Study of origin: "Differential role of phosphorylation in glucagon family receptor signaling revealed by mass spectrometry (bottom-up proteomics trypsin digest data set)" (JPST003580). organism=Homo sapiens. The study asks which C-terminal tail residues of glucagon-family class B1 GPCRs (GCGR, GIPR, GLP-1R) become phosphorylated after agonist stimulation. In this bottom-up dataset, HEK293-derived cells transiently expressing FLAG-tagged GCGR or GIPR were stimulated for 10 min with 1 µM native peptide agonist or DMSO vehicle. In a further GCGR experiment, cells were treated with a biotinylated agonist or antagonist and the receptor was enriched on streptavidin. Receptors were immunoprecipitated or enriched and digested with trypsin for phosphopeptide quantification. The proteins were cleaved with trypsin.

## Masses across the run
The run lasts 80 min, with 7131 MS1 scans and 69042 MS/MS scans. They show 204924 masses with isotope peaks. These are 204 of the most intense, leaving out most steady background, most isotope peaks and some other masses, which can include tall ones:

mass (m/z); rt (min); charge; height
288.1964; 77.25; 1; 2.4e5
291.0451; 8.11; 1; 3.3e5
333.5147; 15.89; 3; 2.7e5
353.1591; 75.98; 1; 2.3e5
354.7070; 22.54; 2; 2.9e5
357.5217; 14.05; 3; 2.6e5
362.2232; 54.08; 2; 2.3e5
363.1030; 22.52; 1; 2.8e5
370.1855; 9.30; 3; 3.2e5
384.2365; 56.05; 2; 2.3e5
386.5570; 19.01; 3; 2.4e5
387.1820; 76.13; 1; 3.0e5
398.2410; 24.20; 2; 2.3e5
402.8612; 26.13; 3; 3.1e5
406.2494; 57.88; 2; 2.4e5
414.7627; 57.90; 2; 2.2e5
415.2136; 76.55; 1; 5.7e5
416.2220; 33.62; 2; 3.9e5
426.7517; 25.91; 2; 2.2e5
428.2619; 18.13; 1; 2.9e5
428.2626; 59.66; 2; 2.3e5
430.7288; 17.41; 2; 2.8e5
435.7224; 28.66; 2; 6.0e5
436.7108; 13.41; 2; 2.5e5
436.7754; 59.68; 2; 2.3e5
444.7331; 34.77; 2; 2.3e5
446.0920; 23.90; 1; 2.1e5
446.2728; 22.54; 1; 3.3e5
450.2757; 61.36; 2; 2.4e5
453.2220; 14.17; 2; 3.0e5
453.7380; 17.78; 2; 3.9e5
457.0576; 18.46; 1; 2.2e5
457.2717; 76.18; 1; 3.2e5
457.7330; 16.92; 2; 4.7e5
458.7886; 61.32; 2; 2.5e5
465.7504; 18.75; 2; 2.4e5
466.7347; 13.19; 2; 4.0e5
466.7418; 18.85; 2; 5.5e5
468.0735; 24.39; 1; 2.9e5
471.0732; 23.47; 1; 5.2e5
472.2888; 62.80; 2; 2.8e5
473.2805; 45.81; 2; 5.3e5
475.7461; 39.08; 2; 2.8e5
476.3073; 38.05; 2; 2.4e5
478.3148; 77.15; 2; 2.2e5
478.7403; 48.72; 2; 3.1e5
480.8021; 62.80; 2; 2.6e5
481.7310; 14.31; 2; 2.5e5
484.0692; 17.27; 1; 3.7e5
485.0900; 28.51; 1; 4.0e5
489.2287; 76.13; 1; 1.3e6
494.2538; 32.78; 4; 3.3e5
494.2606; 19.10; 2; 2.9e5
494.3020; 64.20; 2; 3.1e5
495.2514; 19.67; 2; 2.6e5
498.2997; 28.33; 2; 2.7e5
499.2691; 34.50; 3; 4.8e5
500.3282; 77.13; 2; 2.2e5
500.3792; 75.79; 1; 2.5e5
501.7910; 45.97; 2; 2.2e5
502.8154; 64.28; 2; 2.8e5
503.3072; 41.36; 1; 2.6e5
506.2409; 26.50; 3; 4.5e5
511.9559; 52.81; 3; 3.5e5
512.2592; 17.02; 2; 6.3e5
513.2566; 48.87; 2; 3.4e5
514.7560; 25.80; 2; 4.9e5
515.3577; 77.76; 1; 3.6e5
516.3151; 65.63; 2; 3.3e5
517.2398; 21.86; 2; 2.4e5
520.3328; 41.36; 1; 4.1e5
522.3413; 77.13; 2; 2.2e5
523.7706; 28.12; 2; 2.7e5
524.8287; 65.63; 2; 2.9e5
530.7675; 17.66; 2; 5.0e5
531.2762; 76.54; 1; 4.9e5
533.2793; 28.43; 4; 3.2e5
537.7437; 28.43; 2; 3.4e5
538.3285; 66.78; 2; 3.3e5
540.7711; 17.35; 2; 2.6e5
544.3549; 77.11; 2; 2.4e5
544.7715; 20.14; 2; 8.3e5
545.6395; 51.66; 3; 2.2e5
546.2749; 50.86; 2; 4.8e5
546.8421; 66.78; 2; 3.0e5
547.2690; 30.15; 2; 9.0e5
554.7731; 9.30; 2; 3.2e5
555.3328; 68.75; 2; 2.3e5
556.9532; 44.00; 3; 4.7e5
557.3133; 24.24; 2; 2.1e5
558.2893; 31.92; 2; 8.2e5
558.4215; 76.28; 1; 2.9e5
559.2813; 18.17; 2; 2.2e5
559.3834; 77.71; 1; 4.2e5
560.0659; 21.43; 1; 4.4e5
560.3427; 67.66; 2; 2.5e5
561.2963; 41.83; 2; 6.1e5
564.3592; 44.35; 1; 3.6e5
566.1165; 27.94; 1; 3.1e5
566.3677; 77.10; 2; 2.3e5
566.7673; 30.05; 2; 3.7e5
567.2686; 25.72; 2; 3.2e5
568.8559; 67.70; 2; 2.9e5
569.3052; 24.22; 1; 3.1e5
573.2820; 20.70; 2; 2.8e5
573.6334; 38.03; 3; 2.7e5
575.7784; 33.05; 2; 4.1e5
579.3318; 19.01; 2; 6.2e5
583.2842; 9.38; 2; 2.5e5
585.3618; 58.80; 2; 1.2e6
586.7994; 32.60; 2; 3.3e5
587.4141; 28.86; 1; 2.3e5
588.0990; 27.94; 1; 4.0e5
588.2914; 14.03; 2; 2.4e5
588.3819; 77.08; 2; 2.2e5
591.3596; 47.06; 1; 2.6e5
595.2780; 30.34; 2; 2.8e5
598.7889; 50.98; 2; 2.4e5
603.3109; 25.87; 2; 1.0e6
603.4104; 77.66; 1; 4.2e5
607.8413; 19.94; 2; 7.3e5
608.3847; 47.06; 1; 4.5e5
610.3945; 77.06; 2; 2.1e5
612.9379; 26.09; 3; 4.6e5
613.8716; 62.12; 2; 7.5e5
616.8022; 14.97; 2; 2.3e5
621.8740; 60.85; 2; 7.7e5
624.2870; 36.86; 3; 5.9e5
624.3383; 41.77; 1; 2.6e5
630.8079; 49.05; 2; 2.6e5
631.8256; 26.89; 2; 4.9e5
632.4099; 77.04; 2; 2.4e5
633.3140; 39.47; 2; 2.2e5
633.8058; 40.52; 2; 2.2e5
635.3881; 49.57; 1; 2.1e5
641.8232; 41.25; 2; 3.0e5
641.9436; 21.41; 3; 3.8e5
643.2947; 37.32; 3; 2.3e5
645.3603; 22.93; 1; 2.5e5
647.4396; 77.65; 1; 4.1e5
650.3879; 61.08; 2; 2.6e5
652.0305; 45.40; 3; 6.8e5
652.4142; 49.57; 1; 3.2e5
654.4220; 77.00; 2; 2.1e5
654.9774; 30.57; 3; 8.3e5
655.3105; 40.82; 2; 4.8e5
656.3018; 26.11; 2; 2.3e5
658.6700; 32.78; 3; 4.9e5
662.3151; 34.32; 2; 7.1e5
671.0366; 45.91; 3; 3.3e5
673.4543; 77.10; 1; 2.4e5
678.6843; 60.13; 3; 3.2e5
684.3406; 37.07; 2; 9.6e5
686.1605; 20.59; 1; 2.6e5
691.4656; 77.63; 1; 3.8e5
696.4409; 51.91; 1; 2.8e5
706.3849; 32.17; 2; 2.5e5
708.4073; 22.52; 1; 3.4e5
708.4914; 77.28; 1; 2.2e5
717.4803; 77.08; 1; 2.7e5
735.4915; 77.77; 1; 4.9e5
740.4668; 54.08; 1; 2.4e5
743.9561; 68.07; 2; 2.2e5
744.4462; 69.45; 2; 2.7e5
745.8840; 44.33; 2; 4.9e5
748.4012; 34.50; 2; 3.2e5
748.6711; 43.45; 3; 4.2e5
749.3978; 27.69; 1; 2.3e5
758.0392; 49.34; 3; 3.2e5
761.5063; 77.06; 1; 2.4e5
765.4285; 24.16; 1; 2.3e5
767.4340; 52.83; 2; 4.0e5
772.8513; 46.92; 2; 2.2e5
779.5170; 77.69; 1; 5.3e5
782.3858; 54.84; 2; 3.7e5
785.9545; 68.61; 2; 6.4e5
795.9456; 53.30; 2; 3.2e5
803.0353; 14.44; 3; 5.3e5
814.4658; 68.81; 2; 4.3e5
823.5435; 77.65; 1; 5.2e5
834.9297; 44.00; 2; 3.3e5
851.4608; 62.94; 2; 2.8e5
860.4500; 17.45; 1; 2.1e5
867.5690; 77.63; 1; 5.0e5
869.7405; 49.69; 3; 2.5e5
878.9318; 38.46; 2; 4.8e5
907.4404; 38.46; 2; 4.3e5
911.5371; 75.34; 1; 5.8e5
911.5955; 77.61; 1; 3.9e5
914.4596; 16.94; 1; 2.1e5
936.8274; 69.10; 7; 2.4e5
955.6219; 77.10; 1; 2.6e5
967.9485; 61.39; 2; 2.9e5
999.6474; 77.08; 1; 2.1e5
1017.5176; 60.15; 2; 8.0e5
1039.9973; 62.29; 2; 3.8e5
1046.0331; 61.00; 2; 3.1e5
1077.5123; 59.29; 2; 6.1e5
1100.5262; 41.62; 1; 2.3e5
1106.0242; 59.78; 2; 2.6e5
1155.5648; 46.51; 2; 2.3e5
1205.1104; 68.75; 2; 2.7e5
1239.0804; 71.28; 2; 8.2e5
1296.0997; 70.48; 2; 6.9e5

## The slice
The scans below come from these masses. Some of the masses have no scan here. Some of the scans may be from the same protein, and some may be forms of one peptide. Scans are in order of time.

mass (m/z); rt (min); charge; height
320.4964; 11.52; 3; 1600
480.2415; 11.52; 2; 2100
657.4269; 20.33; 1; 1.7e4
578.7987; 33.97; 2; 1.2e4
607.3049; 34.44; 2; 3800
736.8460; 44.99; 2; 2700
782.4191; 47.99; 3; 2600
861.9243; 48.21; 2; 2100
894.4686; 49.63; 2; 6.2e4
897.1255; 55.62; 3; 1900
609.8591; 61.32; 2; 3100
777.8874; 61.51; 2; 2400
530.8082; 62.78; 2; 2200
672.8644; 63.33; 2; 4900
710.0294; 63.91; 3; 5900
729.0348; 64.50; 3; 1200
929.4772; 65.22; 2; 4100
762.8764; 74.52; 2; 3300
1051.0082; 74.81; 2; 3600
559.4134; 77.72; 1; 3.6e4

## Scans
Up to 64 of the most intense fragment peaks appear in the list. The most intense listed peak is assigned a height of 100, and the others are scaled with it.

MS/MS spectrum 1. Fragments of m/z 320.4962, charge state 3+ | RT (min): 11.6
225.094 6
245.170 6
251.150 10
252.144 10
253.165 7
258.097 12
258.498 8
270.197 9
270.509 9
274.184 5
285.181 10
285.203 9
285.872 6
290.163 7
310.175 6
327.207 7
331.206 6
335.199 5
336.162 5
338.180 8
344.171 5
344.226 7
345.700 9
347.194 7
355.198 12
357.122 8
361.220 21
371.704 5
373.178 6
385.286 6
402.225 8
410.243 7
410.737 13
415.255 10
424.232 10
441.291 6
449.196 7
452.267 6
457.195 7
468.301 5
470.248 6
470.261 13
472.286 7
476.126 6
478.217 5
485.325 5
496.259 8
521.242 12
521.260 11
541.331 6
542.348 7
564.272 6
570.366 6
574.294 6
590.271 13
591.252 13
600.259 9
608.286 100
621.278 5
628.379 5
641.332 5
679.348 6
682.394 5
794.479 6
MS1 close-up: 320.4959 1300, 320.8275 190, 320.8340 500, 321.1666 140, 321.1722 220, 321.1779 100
Peptide call: TLHSC(cam)SVR
Est. probability: 0.99
Fragment assignments: y2 = 274.184; y3 = 361.220; y4 = 521.242; y5 = 608.286; y6²⁺ = 373.178; y5-H2O = 590.271; y5-NH3 = 591.252; LHS internal = 338.180

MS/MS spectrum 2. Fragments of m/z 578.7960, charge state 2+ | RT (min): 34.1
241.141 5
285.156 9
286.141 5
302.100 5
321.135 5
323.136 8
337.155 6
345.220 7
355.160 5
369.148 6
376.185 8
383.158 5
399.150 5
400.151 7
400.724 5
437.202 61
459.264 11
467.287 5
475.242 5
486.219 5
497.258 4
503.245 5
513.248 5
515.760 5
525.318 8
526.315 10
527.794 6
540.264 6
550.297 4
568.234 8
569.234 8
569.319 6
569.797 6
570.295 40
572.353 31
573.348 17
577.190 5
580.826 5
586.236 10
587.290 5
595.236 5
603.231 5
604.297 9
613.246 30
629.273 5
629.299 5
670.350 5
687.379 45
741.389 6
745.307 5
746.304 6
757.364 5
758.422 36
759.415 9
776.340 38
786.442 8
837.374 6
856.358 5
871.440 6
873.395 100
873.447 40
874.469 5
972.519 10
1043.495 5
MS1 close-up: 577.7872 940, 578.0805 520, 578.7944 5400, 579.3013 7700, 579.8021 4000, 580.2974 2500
Peptide call: LGLPGDEVDNK
Est. probability: 0.99
Fragment assignments: y3 = 376.185; y4 = 475.242; y5 = 604.297; y7 = 776.340; y8 = 873.395; y8²⁺ = 437.202; y10 = 1043.495; y8-NH3 = 856.358; y10-H2O²⁺ = 513.248; precursor-H2O²⁺ = 569.797; GDE internal = 302.100; PGDE internal = 399.150; PGDEVD internal = 613.246
Probably co-isolated: QGVDADINGLR (2+, m/z 579.30): b3 = 285.156; y4 = 459.264; y5 = 572.353; y6 = 687.379; y8 = 873.447

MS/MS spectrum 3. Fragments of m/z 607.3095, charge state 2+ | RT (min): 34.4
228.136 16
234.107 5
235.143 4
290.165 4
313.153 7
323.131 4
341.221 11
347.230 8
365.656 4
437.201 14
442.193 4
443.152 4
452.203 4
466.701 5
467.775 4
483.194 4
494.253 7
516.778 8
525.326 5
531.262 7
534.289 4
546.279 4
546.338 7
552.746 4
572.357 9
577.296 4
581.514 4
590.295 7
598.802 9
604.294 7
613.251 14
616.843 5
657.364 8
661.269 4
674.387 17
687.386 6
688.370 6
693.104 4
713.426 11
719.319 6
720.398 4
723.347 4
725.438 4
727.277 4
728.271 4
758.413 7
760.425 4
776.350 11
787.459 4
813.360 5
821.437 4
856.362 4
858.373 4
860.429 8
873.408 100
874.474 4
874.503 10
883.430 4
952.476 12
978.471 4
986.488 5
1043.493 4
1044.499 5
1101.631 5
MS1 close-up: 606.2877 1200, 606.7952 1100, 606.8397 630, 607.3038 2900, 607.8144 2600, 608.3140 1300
Relative to scan 2, the neutral mass is about 57.03 Da heavier. Shared peaks include scan 2's y5, y7, y8, y8²⁺ and y10.
Peptide call: (cam)-LGLPGDEVDNK
Est. probability: 0.85
Fragment assignments: y5 = 604.294; y6 = 719.319; y7 = 776.350; y8 = 873.408; y8²⁺ = 437.201; y9 = 986.488; y10 = 1043.493; b2 = 228.136; b3 = 341.221; y8-NH3 = 856.362; precursor-NH3²⁺ = 598.802; PGDEVD internal = 613.251

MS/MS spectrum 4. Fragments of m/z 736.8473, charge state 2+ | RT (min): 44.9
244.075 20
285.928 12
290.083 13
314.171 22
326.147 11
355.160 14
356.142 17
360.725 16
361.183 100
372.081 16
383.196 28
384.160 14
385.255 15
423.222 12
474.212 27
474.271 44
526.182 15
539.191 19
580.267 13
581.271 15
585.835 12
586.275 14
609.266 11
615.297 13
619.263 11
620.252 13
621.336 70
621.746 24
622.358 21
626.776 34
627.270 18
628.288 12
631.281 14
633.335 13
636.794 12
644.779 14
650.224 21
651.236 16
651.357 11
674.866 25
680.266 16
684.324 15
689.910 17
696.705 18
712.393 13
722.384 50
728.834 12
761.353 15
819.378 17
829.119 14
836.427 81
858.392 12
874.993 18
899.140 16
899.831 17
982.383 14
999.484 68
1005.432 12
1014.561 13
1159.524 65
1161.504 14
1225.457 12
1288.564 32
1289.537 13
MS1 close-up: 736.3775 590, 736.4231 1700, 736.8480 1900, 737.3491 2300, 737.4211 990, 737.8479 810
Peptide call: ALEC(cam)YNTFIGER
Est. probability: 0.99
Fragment assignments: y3 = 361.183; y4 = 474.271; y5 = 621.336; y6 = 722.384; y7 = 836.427; y8 = 999.484; y9 = 1159.524; y9²⁺ = 580.267; y10 = 1288.564; y10²⁺ = 644.779; b3 = 314.171; b5-H2O = 619.263; EC(cam) internal = 290.083; C(cam)YNT internal = 539.191

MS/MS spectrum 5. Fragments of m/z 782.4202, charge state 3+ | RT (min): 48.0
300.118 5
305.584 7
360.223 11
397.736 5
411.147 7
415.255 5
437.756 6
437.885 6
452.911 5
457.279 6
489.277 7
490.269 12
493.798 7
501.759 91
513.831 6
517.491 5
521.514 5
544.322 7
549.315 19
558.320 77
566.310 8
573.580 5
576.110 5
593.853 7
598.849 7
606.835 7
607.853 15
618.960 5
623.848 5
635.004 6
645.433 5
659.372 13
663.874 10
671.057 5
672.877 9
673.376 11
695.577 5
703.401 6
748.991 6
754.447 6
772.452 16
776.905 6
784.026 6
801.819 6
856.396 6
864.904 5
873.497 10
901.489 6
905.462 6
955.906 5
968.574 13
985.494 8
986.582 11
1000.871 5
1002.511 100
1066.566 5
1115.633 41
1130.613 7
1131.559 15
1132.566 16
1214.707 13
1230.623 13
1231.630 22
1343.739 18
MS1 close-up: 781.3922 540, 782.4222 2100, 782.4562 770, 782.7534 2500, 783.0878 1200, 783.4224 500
Peptide call: (cam)-TLTGKTITLEVEPSDTIENVK
Est. probability: 0.70
Fragment assignments: y3 = 360.223; y6 = 703.401; y8 = 905.462; y9 = 1002.511; y9²⁺ = 501.759; y10 = 1131.559; y11 = 1230.623; b5 = 558.320; b6 = 659.372; b7 = 772.452; b8 = 873.497; b9 = 986.582; b9²⁺ = 493.798; b10 = 1115.633; b11 = 1214.707; b11²⁺ = 607.853; b12 = 1343.739; y9-NH3 = 985.494; b7-H2O = 754.447; b9-H2O = 968.574; b10-H2O²⁺ = 549.315; b11-H2O²⁺ = 598.849; b12-NH3²⁺ = 663.874; PSD internal = 300.118; y10 M+1 = 1132.566

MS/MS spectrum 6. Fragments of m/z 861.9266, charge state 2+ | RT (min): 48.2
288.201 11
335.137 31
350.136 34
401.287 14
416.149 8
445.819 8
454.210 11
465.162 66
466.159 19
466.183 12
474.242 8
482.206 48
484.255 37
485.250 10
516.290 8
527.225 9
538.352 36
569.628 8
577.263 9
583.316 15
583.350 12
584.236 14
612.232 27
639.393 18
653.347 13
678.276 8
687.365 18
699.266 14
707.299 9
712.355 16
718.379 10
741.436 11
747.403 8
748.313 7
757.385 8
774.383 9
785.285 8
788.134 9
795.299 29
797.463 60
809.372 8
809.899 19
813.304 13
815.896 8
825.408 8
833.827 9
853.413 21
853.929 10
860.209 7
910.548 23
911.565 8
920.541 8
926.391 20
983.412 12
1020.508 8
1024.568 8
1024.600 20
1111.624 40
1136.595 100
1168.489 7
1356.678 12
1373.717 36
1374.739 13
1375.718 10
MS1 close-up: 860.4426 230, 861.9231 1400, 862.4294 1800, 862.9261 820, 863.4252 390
Peptide call: (cam)-YEDFSNLGTTHLLR
Est. probability: 0.70
Fragment assignments: y2 = 288.201; y3 = 401.287; y4 = 538.352; y5 = 639.393; y7 = 797.463; y8 = 910.548; y9 = 1024.600; y10 = 1111.624; y12 = 1373.717; y12²⁺ = 687.365; b2 = 350.136; b3 = 465.162; b4 = 612.232; b5 = 699.266; b6 = 813.304; b7 = 926.391; b8 = 983.412; y12-NH3 = 1356.678; b6-H2O = 795.299; b10-NH3 = 1168.489; a4 = 584.236; precursor-NH3²⁺ = 853.413

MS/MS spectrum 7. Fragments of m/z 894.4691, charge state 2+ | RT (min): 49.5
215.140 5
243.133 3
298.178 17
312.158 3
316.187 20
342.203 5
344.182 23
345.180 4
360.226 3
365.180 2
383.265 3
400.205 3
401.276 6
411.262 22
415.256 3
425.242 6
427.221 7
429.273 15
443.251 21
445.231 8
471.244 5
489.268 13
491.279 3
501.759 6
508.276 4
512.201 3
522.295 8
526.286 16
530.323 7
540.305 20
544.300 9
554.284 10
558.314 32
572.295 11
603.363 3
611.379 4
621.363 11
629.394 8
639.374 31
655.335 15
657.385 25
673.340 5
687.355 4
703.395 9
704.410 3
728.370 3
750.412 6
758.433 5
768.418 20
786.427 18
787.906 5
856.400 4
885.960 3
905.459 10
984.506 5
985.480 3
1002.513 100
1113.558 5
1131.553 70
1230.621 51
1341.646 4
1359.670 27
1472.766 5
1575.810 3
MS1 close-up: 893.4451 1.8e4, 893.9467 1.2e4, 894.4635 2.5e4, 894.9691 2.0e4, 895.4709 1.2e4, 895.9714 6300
Peptide call: TITLEVEPSDTIENVK
Est. probability: 0.99
Fragment assignments: y3 = 360.226; y4 = 489.268; y6 = 703.395; y8 = 905.459; y9 = 1002.513; y9²⁺ = 501.759; y10 = 1131.553; y11 = 1230.621; y12 = 1359.670; y13 = 1472.766; b2 = 215.140; b3 = 316.187; b4 = 429.273; b5 = 558.314; b6 = 657.385; b7 = 786.427; y9-H2O = 984.506; y9-NH3 = 985.480; y10-H2O = 1113.558; y12-H2O = 1341.646; y13-NH3²⁺ = 728.370; b3-H2O = 298.178; b4-H2O = 411.262; b5-H2O = 540.305; b6-H2O = 639.374; b7-H2O = 768.418; a4 = 401.276; a5 = 530.323; a7 = 758.433; precursor-NH3²⁺ = 885.960; LE internal = 243.133; LEV internal = 342.203; TLE internal = 344.182; TLEV internal = 443.251; LEVE internal = 471.244

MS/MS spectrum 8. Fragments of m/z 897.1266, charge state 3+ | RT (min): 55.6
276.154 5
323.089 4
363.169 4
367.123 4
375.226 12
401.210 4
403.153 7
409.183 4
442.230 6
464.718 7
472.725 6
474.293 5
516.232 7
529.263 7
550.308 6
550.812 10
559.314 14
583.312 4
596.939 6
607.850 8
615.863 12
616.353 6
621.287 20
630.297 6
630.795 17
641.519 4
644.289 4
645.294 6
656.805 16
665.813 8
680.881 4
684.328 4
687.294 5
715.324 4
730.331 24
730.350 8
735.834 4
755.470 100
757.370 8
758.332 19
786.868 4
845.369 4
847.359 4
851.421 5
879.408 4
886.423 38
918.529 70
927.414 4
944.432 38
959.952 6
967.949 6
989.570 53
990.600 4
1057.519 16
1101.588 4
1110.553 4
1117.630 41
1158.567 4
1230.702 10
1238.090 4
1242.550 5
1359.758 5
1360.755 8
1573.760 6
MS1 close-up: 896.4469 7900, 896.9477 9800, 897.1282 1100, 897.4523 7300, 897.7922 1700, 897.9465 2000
Peptide call: (cam)-KEEENASVIDSAELQAYPALVVEK
Est. probability: 0.45
Fragment assignments: y2 = 276.154; y3 = 375.226; y4 = 474.293; y7 = 755.470; y8 = 918.529; y9 = 989.570; y10 = 1117.630; y10²⁺ = 559.314; y11 = 1230.702; y11²⁺ = 615.863; y12 = 1359.758; b5 = 687.294; b6 = 758.332; b7 = 845.369; b8 = 944.432; b8²⁺ = 472.725; b9 = 1057.519; b9²⁺ = 529.263; b11²⁺ = 630.297; b12²⁺ = 665.813; b13²⁺ = 730.331; b14²⁺ = 786.868; b16²⁺ = 886.423; b17²⁺ = 967.949; y10-H2O²⁺ = 550.308; y10-NH3²⁺ = 550.812; b8-NH3 = 927.414; b11-NH3 = 1242.550; b11-H2O²⁺ = 621.287; b12-H2O²⁺ = 656.805; QAY internal = 363.169; AELQ internal = 442.230; y12 M+1 = 1360.755

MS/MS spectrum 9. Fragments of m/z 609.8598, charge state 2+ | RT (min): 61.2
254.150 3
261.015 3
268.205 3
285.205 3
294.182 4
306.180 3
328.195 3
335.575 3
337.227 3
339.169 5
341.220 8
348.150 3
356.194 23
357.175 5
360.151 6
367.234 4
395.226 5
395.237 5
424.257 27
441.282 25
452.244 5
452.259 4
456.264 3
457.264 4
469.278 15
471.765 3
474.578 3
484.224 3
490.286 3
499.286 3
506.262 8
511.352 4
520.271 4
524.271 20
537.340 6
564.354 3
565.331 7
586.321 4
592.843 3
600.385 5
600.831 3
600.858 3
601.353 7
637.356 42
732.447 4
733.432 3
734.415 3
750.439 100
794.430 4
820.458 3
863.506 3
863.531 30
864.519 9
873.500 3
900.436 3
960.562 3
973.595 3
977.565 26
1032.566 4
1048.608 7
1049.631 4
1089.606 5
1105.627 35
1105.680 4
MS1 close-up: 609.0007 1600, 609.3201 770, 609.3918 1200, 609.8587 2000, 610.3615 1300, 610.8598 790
Peptide call: LGANILLETFK
Est. probability: 0.99
Fragment assignments: y2 = 294.182; y3 = 395.226; y4 = 524.271; y5 = 637.356; y6 = 750.439; y7 = 863.531; y8 = 977.565; y9 = 1048.608; y10 = 1105.627; b4 = 356.194; b5 = 469.278; y4-H2O = 506.262; b4-NH3 = 339.169; b5-NH3 = 452.244; b6-H2O = 564.354; b6-NH3 = 565.331; a5 = 441.282; precursor-H2O²⁺ = 600.858; precursor-NH3²⁺ = 601.353; NIL internal = 341.220; LLET internal = 457.264

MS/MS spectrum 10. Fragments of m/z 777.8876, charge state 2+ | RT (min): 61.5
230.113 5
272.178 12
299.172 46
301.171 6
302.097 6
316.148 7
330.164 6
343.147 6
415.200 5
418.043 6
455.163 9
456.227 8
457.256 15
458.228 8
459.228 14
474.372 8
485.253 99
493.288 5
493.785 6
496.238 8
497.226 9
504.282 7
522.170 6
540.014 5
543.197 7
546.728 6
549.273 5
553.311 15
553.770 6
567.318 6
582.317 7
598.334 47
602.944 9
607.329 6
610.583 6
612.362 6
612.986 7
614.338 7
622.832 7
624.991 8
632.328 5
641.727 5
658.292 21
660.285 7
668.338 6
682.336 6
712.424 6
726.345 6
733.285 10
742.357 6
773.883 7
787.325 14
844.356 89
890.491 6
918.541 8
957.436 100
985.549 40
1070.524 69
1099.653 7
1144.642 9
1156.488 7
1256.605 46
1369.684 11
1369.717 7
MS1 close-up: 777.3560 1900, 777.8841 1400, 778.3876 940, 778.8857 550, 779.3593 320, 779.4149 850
Peptide call: (cam)-GALWILGEYC(cam)STK
Est. probability: 0.75
Fragment assignments: y5 = 658.292; y6 = 787.325; y7 = 844.356; y8 = 957.436; y9 = 1070.524; y10 = 1256.605; y11 = 1369.684; b3 = 299.172; b4 = 485.253; b5 = 598.334; a4 = 457.256

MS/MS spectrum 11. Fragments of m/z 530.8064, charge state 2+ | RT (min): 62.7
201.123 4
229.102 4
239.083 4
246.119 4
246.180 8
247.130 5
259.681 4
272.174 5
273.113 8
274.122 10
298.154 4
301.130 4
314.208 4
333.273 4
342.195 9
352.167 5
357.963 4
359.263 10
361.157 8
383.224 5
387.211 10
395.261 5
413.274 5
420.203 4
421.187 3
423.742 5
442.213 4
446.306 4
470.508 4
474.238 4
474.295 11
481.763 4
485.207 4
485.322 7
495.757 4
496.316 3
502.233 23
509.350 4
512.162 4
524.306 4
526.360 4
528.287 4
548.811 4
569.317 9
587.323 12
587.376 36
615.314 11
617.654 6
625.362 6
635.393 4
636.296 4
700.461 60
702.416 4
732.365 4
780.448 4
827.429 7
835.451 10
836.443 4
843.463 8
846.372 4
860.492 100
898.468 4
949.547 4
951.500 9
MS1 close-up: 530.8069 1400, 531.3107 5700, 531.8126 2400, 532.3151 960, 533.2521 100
Peptide call: SLC(cam)LLDLVK
Est. probability: 0.99
Fragment assignments: y2 = 246.180; y3 = 359.263; y4 = 474.295; y5 = 587.376; y6 = 700.461; y7 = 860.492; b2 = 201.123; b3 = 361.157; b4 = 474.238; b5 = 587.323; y7-NH3 = 843.463; b5-H2O = 569.317; LC(cam) internal = 274.122; C(cam)LLD internal = 502.233

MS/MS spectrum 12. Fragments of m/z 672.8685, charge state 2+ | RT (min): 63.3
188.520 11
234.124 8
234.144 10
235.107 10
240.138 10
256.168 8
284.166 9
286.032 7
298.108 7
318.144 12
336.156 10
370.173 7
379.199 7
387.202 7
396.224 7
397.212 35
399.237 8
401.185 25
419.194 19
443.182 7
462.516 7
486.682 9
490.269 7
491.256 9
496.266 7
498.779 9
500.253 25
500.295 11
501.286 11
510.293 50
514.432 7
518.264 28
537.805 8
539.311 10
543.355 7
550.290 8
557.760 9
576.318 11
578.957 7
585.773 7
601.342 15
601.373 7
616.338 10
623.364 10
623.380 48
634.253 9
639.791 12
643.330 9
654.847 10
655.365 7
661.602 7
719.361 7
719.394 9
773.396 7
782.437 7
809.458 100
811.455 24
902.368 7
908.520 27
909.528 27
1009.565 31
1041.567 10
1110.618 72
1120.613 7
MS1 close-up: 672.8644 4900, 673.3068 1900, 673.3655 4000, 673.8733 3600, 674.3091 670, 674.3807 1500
Peptide call: SFTTVWLIYSK
Est. probability: 0.99
Fragment assignments: y2 = 234.144; y3 = 397.212; y4 = 510.293; y5 = 623.380; y6 = 809.458; y7 = 908.520; y8 = 1009.565; y9 = 1110.618; b2 = 235.107; b3 = 336.156; y3-H2O = 379.199; y6-H2O²⁺ = 396.224; b3-H2O = 318.144; b4-H2O = 419.194; b5-H2O = 518.264; TVW internal = 387.202; VWL internal = 399.237; WLIY internal = 576.318; y7 M+1 = 909.528

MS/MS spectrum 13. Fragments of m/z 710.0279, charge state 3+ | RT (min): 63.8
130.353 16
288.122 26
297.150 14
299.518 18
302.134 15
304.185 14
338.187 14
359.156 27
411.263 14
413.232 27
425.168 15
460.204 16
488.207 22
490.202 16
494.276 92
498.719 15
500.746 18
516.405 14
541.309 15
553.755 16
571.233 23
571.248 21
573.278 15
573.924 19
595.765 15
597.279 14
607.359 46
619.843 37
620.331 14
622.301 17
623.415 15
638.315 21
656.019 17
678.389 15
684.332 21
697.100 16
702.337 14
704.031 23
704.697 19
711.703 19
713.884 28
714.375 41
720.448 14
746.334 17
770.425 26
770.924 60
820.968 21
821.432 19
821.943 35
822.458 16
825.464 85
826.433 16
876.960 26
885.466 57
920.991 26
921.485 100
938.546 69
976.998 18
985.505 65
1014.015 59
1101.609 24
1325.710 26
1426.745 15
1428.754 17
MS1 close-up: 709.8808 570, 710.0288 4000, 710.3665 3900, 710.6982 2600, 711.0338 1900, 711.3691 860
Peptide call: TGEAETITSHYLFALGVYR
Est. probability: 0.99
Fragment assignments: y2 = 338.187; y4 = 494.276; y5 = 607.359; y5²⁺ = 304.185; y6 = 678.389; y7 = 825.464; y7²⁺ = 413.232; y8 = 938.546; y9 = 1101.609; y10²⁺ = 619.843; y11 = 1325.710; y12 = 1426.745; y12²⁺ = 713.884; y13²⁺ = 770.425; y15²⁺ = 885.466; y16²⁺ = 920.991; y17²⁺ = 985.505; y18²⁺ = 1014.015; b3 = 288.122; b4 = 359.156; b5 = 488.207; b7 = 702.337; b11²⁺ = 595.765; y15-NH3²⁺ = 876.960; y17-NH3²⁺ = 976.998; b6-H2O = 571.233; b7-H2O = 684.332; a5 = 460.204; precursor-H2O³⁺ = 704.031; AET internal = 302.134

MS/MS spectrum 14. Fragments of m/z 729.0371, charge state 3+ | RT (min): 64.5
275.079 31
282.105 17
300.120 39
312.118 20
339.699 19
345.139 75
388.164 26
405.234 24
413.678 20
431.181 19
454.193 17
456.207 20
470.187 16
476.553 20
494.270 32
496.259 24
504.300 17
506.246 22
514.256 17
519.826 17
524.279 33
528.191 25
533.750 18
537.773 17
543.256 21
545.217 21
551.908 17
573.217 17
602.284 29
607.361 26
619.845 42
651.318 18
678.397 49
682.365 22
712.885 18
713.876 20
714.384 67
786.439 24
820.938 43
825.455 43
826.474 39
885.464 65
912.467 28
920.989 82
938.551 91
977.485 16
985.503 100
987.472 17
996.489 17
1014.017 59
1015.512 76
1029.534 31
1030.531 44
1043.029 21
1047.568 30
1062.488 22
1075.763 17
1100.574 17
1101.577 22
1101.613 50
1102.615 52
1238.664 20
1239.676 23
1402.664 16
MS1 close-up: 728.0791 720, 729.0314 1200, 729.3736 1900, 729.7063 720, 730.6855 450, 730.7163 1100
Compared with scan 13, the neutral mass is about 57.03 Da heavier. The peaks in common include that scan's y8, y9, y10²⁺, y12²⁺, y15²⁺, y16²⁺, y17²⁺ and y18²⁺.
Peptide call: (cam)-TGEAETITSHYLFALGVYR
Est. probability: 0.80
Fragment assignments: y4 = 494.270; y5 = 607.361; y6 = 678.397; y6²⁺ = 339.699; y7 = 825.455; y8 = 938.551; y9 = 1101.613; y10 = 1238.664; y10²⁺ = 619.845; y12²⁺ = 713.876; y14²⁺ = 820.938; y15²⁺ = 885.464; y16²⁺ = 920.989; y17²⁺ = 985.503; y18²⁺ = 1014.017; b3 = 345.139; b5 = 545.217; y16-NH3²⁺ = 912.467; b10-H2O²⁺ = 533.750; SHY internal = 388.164; y9 M+1 = 1102.615; y10 M+1 = 1239.676

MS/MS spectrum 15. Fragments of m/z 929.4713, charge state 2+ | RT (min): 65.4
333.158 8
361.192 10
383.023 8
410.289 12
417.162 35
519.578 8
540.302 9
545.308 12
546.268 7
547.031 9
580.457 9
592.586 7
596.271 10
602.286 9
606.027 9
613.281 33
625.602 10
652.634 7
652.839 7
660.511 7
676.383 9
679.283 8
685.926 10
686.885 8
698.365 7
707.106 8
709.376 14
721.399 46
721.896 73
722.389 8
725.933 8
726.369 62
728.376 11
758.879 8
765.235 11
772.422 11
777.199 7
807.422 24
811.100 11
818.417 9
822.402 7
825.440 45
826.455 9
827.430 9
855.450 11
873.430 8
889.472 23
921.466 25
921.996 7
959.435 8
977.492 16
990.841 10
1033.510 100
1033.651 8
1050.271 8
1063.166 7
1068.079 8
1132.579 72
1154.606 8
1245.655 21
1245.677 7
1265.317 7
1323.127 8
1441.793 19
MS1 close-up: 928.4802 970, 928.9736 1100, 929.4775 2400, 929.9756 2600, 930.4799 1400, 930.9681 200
Peptide call: GEETPVIVGSALC(cam)ALEGR
Est. probability: 0.90
Fragment assignments: y5 = 545.308; y7 = 818.417; y8 = 889.472; y10 = 1033.510; y11 = 1132.579; y12 = 1245.655; y14 = 1441.793; y14²⁺ = 721.399; b4 = 417.162; b6 = 613.281; b7 = 726.369; b8 = 825.440; y16-H2O²⁺ = 827.430; b8-H2O = 807.422; y14²⁺ M+1 = 721.896

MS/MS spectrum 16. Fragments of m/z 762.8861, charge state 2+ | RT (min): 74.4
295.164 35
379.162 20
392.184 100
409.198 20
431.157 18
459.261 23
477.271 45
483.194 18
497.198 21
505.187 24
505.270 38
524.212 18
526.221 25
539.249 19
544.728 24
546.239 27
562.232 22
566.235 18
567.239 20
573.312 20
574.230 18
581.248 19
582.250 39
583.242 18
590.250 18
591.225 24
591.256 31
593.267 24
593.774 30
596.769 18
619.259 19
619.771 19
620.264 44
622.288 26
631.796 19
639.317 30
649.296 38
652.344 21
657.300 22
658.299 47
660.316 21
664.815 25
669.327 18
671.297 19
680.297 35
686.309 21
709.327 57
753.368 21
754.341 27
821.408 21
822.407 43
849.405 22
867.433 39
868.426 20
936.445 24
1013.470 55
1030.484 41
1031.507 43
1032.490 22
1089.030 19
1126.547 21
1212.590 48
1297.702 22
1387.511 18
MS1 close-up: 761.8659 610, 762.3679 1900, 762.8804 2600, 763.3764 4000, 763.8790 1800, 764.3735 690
Peptide call: YLDLFTNYISLY
Est. probability: 0.99
Fragment assignments: y2 = 295.164; b3 = 392.184; b4 = 505.270; b5 = 652.344; b6 = 753.368; b7 = 867.433; b8 = 1030.484; y4-H2O = 477.271; b7-H2O = 849.405; b8-NH3 = 1013.470; b9-NH3 = 1126.547; b10-H2O = 1212.590; TNY internal = 379.162

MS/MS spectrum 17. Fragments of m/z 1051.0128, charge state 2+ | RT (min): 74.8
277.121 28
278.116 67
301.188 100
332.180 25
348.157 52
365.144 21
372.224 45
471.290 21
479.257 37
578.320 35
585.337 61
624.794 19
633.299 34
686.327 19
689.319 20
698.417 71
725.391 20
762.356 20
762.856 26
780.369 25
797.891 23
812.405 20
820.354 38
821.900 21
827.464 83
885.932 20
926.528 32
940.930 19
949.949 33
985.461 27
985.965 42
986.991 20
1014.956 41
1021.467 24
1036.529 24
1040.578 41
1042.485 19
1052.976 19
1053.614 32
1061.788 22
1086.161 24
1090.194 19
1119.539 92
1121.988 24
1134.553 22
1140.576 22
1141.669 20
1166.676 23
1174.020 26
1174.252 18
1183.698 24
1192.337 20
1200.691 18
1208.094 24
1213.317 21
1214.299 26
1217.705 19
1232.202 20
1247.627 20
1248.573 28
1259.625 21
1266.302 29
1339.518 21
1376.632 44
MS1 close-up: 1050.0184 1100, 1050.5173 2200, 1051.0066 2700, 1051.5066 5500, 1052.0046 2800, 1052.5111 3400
Peptide call: EFREEESLVEQFVFEAL
Est. probability: 0.98
Fragment assignments: y3 = 332.180; y4 = 479.257; y5 = 578.320; y6 = 725.391; b2 = 277.121; b6 = 820.354; b9 = 1119.539; b10 = 1248.573; b10²⁺ = 624.794; b11 = 1376.632; b12²⁺ = 762.356; b15²⁺ = 949.949; b16²⁺ = 985.461; b15-H2O²⁺ = 940.930; precursor-NH3²⁺ = 1042.485; FEA internal = 348.157; b12²⁺ M+1 = 762.856; b16²⁺ M+1 = 985.965

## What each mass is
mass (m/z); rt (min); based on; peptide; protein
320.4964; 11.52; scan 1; TLHSC(cam)SVR; COPB1
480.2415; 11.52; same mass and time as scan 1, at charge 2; TLHSC(cam)SVR; COPB1
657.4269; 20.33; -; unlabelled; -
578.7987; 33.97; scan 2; LGLPGDEVDNK; PRKDC
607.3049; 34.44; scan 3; (cam)-LGLPGDEVDNK; PRKDC
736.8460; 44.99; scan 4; ALEC(cam)YNTFIGER; PRKDC
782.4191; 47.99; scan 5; (cam)-TLTGKTITLEVEPSDTIENVK (uncertain); RPS27A (or a close relative), if the peptide is right
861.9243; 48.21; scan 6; (cam)-YEDFSNLGTTHLLR (uncertain); UQCRC2, if the peptide is right
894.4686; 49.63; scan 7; TITLEVEPSDTIENVK; RPS27A (or a close relative)
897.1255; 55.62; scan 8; (cam)-KEEENASVIDSAELQAYPALVVEK (only a guess); PRKDC, if the peptide is right
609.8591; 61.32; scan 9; LGANILLETFK; FANCI
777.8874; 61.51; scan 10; (cam)-GALWILGEYC(cam)STK (uncertain); COPB1, if the peptide is right
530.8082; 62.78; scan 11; SLC(cam)LLDLVK; PRKDC
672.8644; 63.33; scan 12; SFTTVWLIYSK; KDELR1
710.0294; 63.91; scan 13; TGEAETITSHYLFALGVYR; KDELR1
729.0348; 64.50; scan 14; (cam)-TGEAETITSHYLFALGVYR (uncertain); KDELR1, if the peptide is right
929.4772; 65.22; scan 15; GEETPVIVGSALC(cam)ALEGR; TUFM
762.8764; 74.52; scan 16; YLDLFTNYISLY; KDELR1
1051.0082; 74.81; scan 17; EFREEESLVEQFVFEAL; PRKDC
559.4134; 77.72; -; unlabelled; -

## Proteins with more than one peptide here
- Scans 2, 3, 4, 11 and 17: 4 peptides of DNA-dependent protein kinase catalytic subunit (PRKDC, P78527). These scans cover residues 1088-1104, 1162-1170, 1263-1274 and 2705-2715 of its 4128 residues. Scan 8 may belong here too.
- Scans 12, 13 and 16: 3 peptides of ER lumen protein-retaining receptor 1 (KDELR1, P24390). These scans cover residues 48-59, 71-81 and 141-159 of its 212 residues. Scan 14 may belong here too.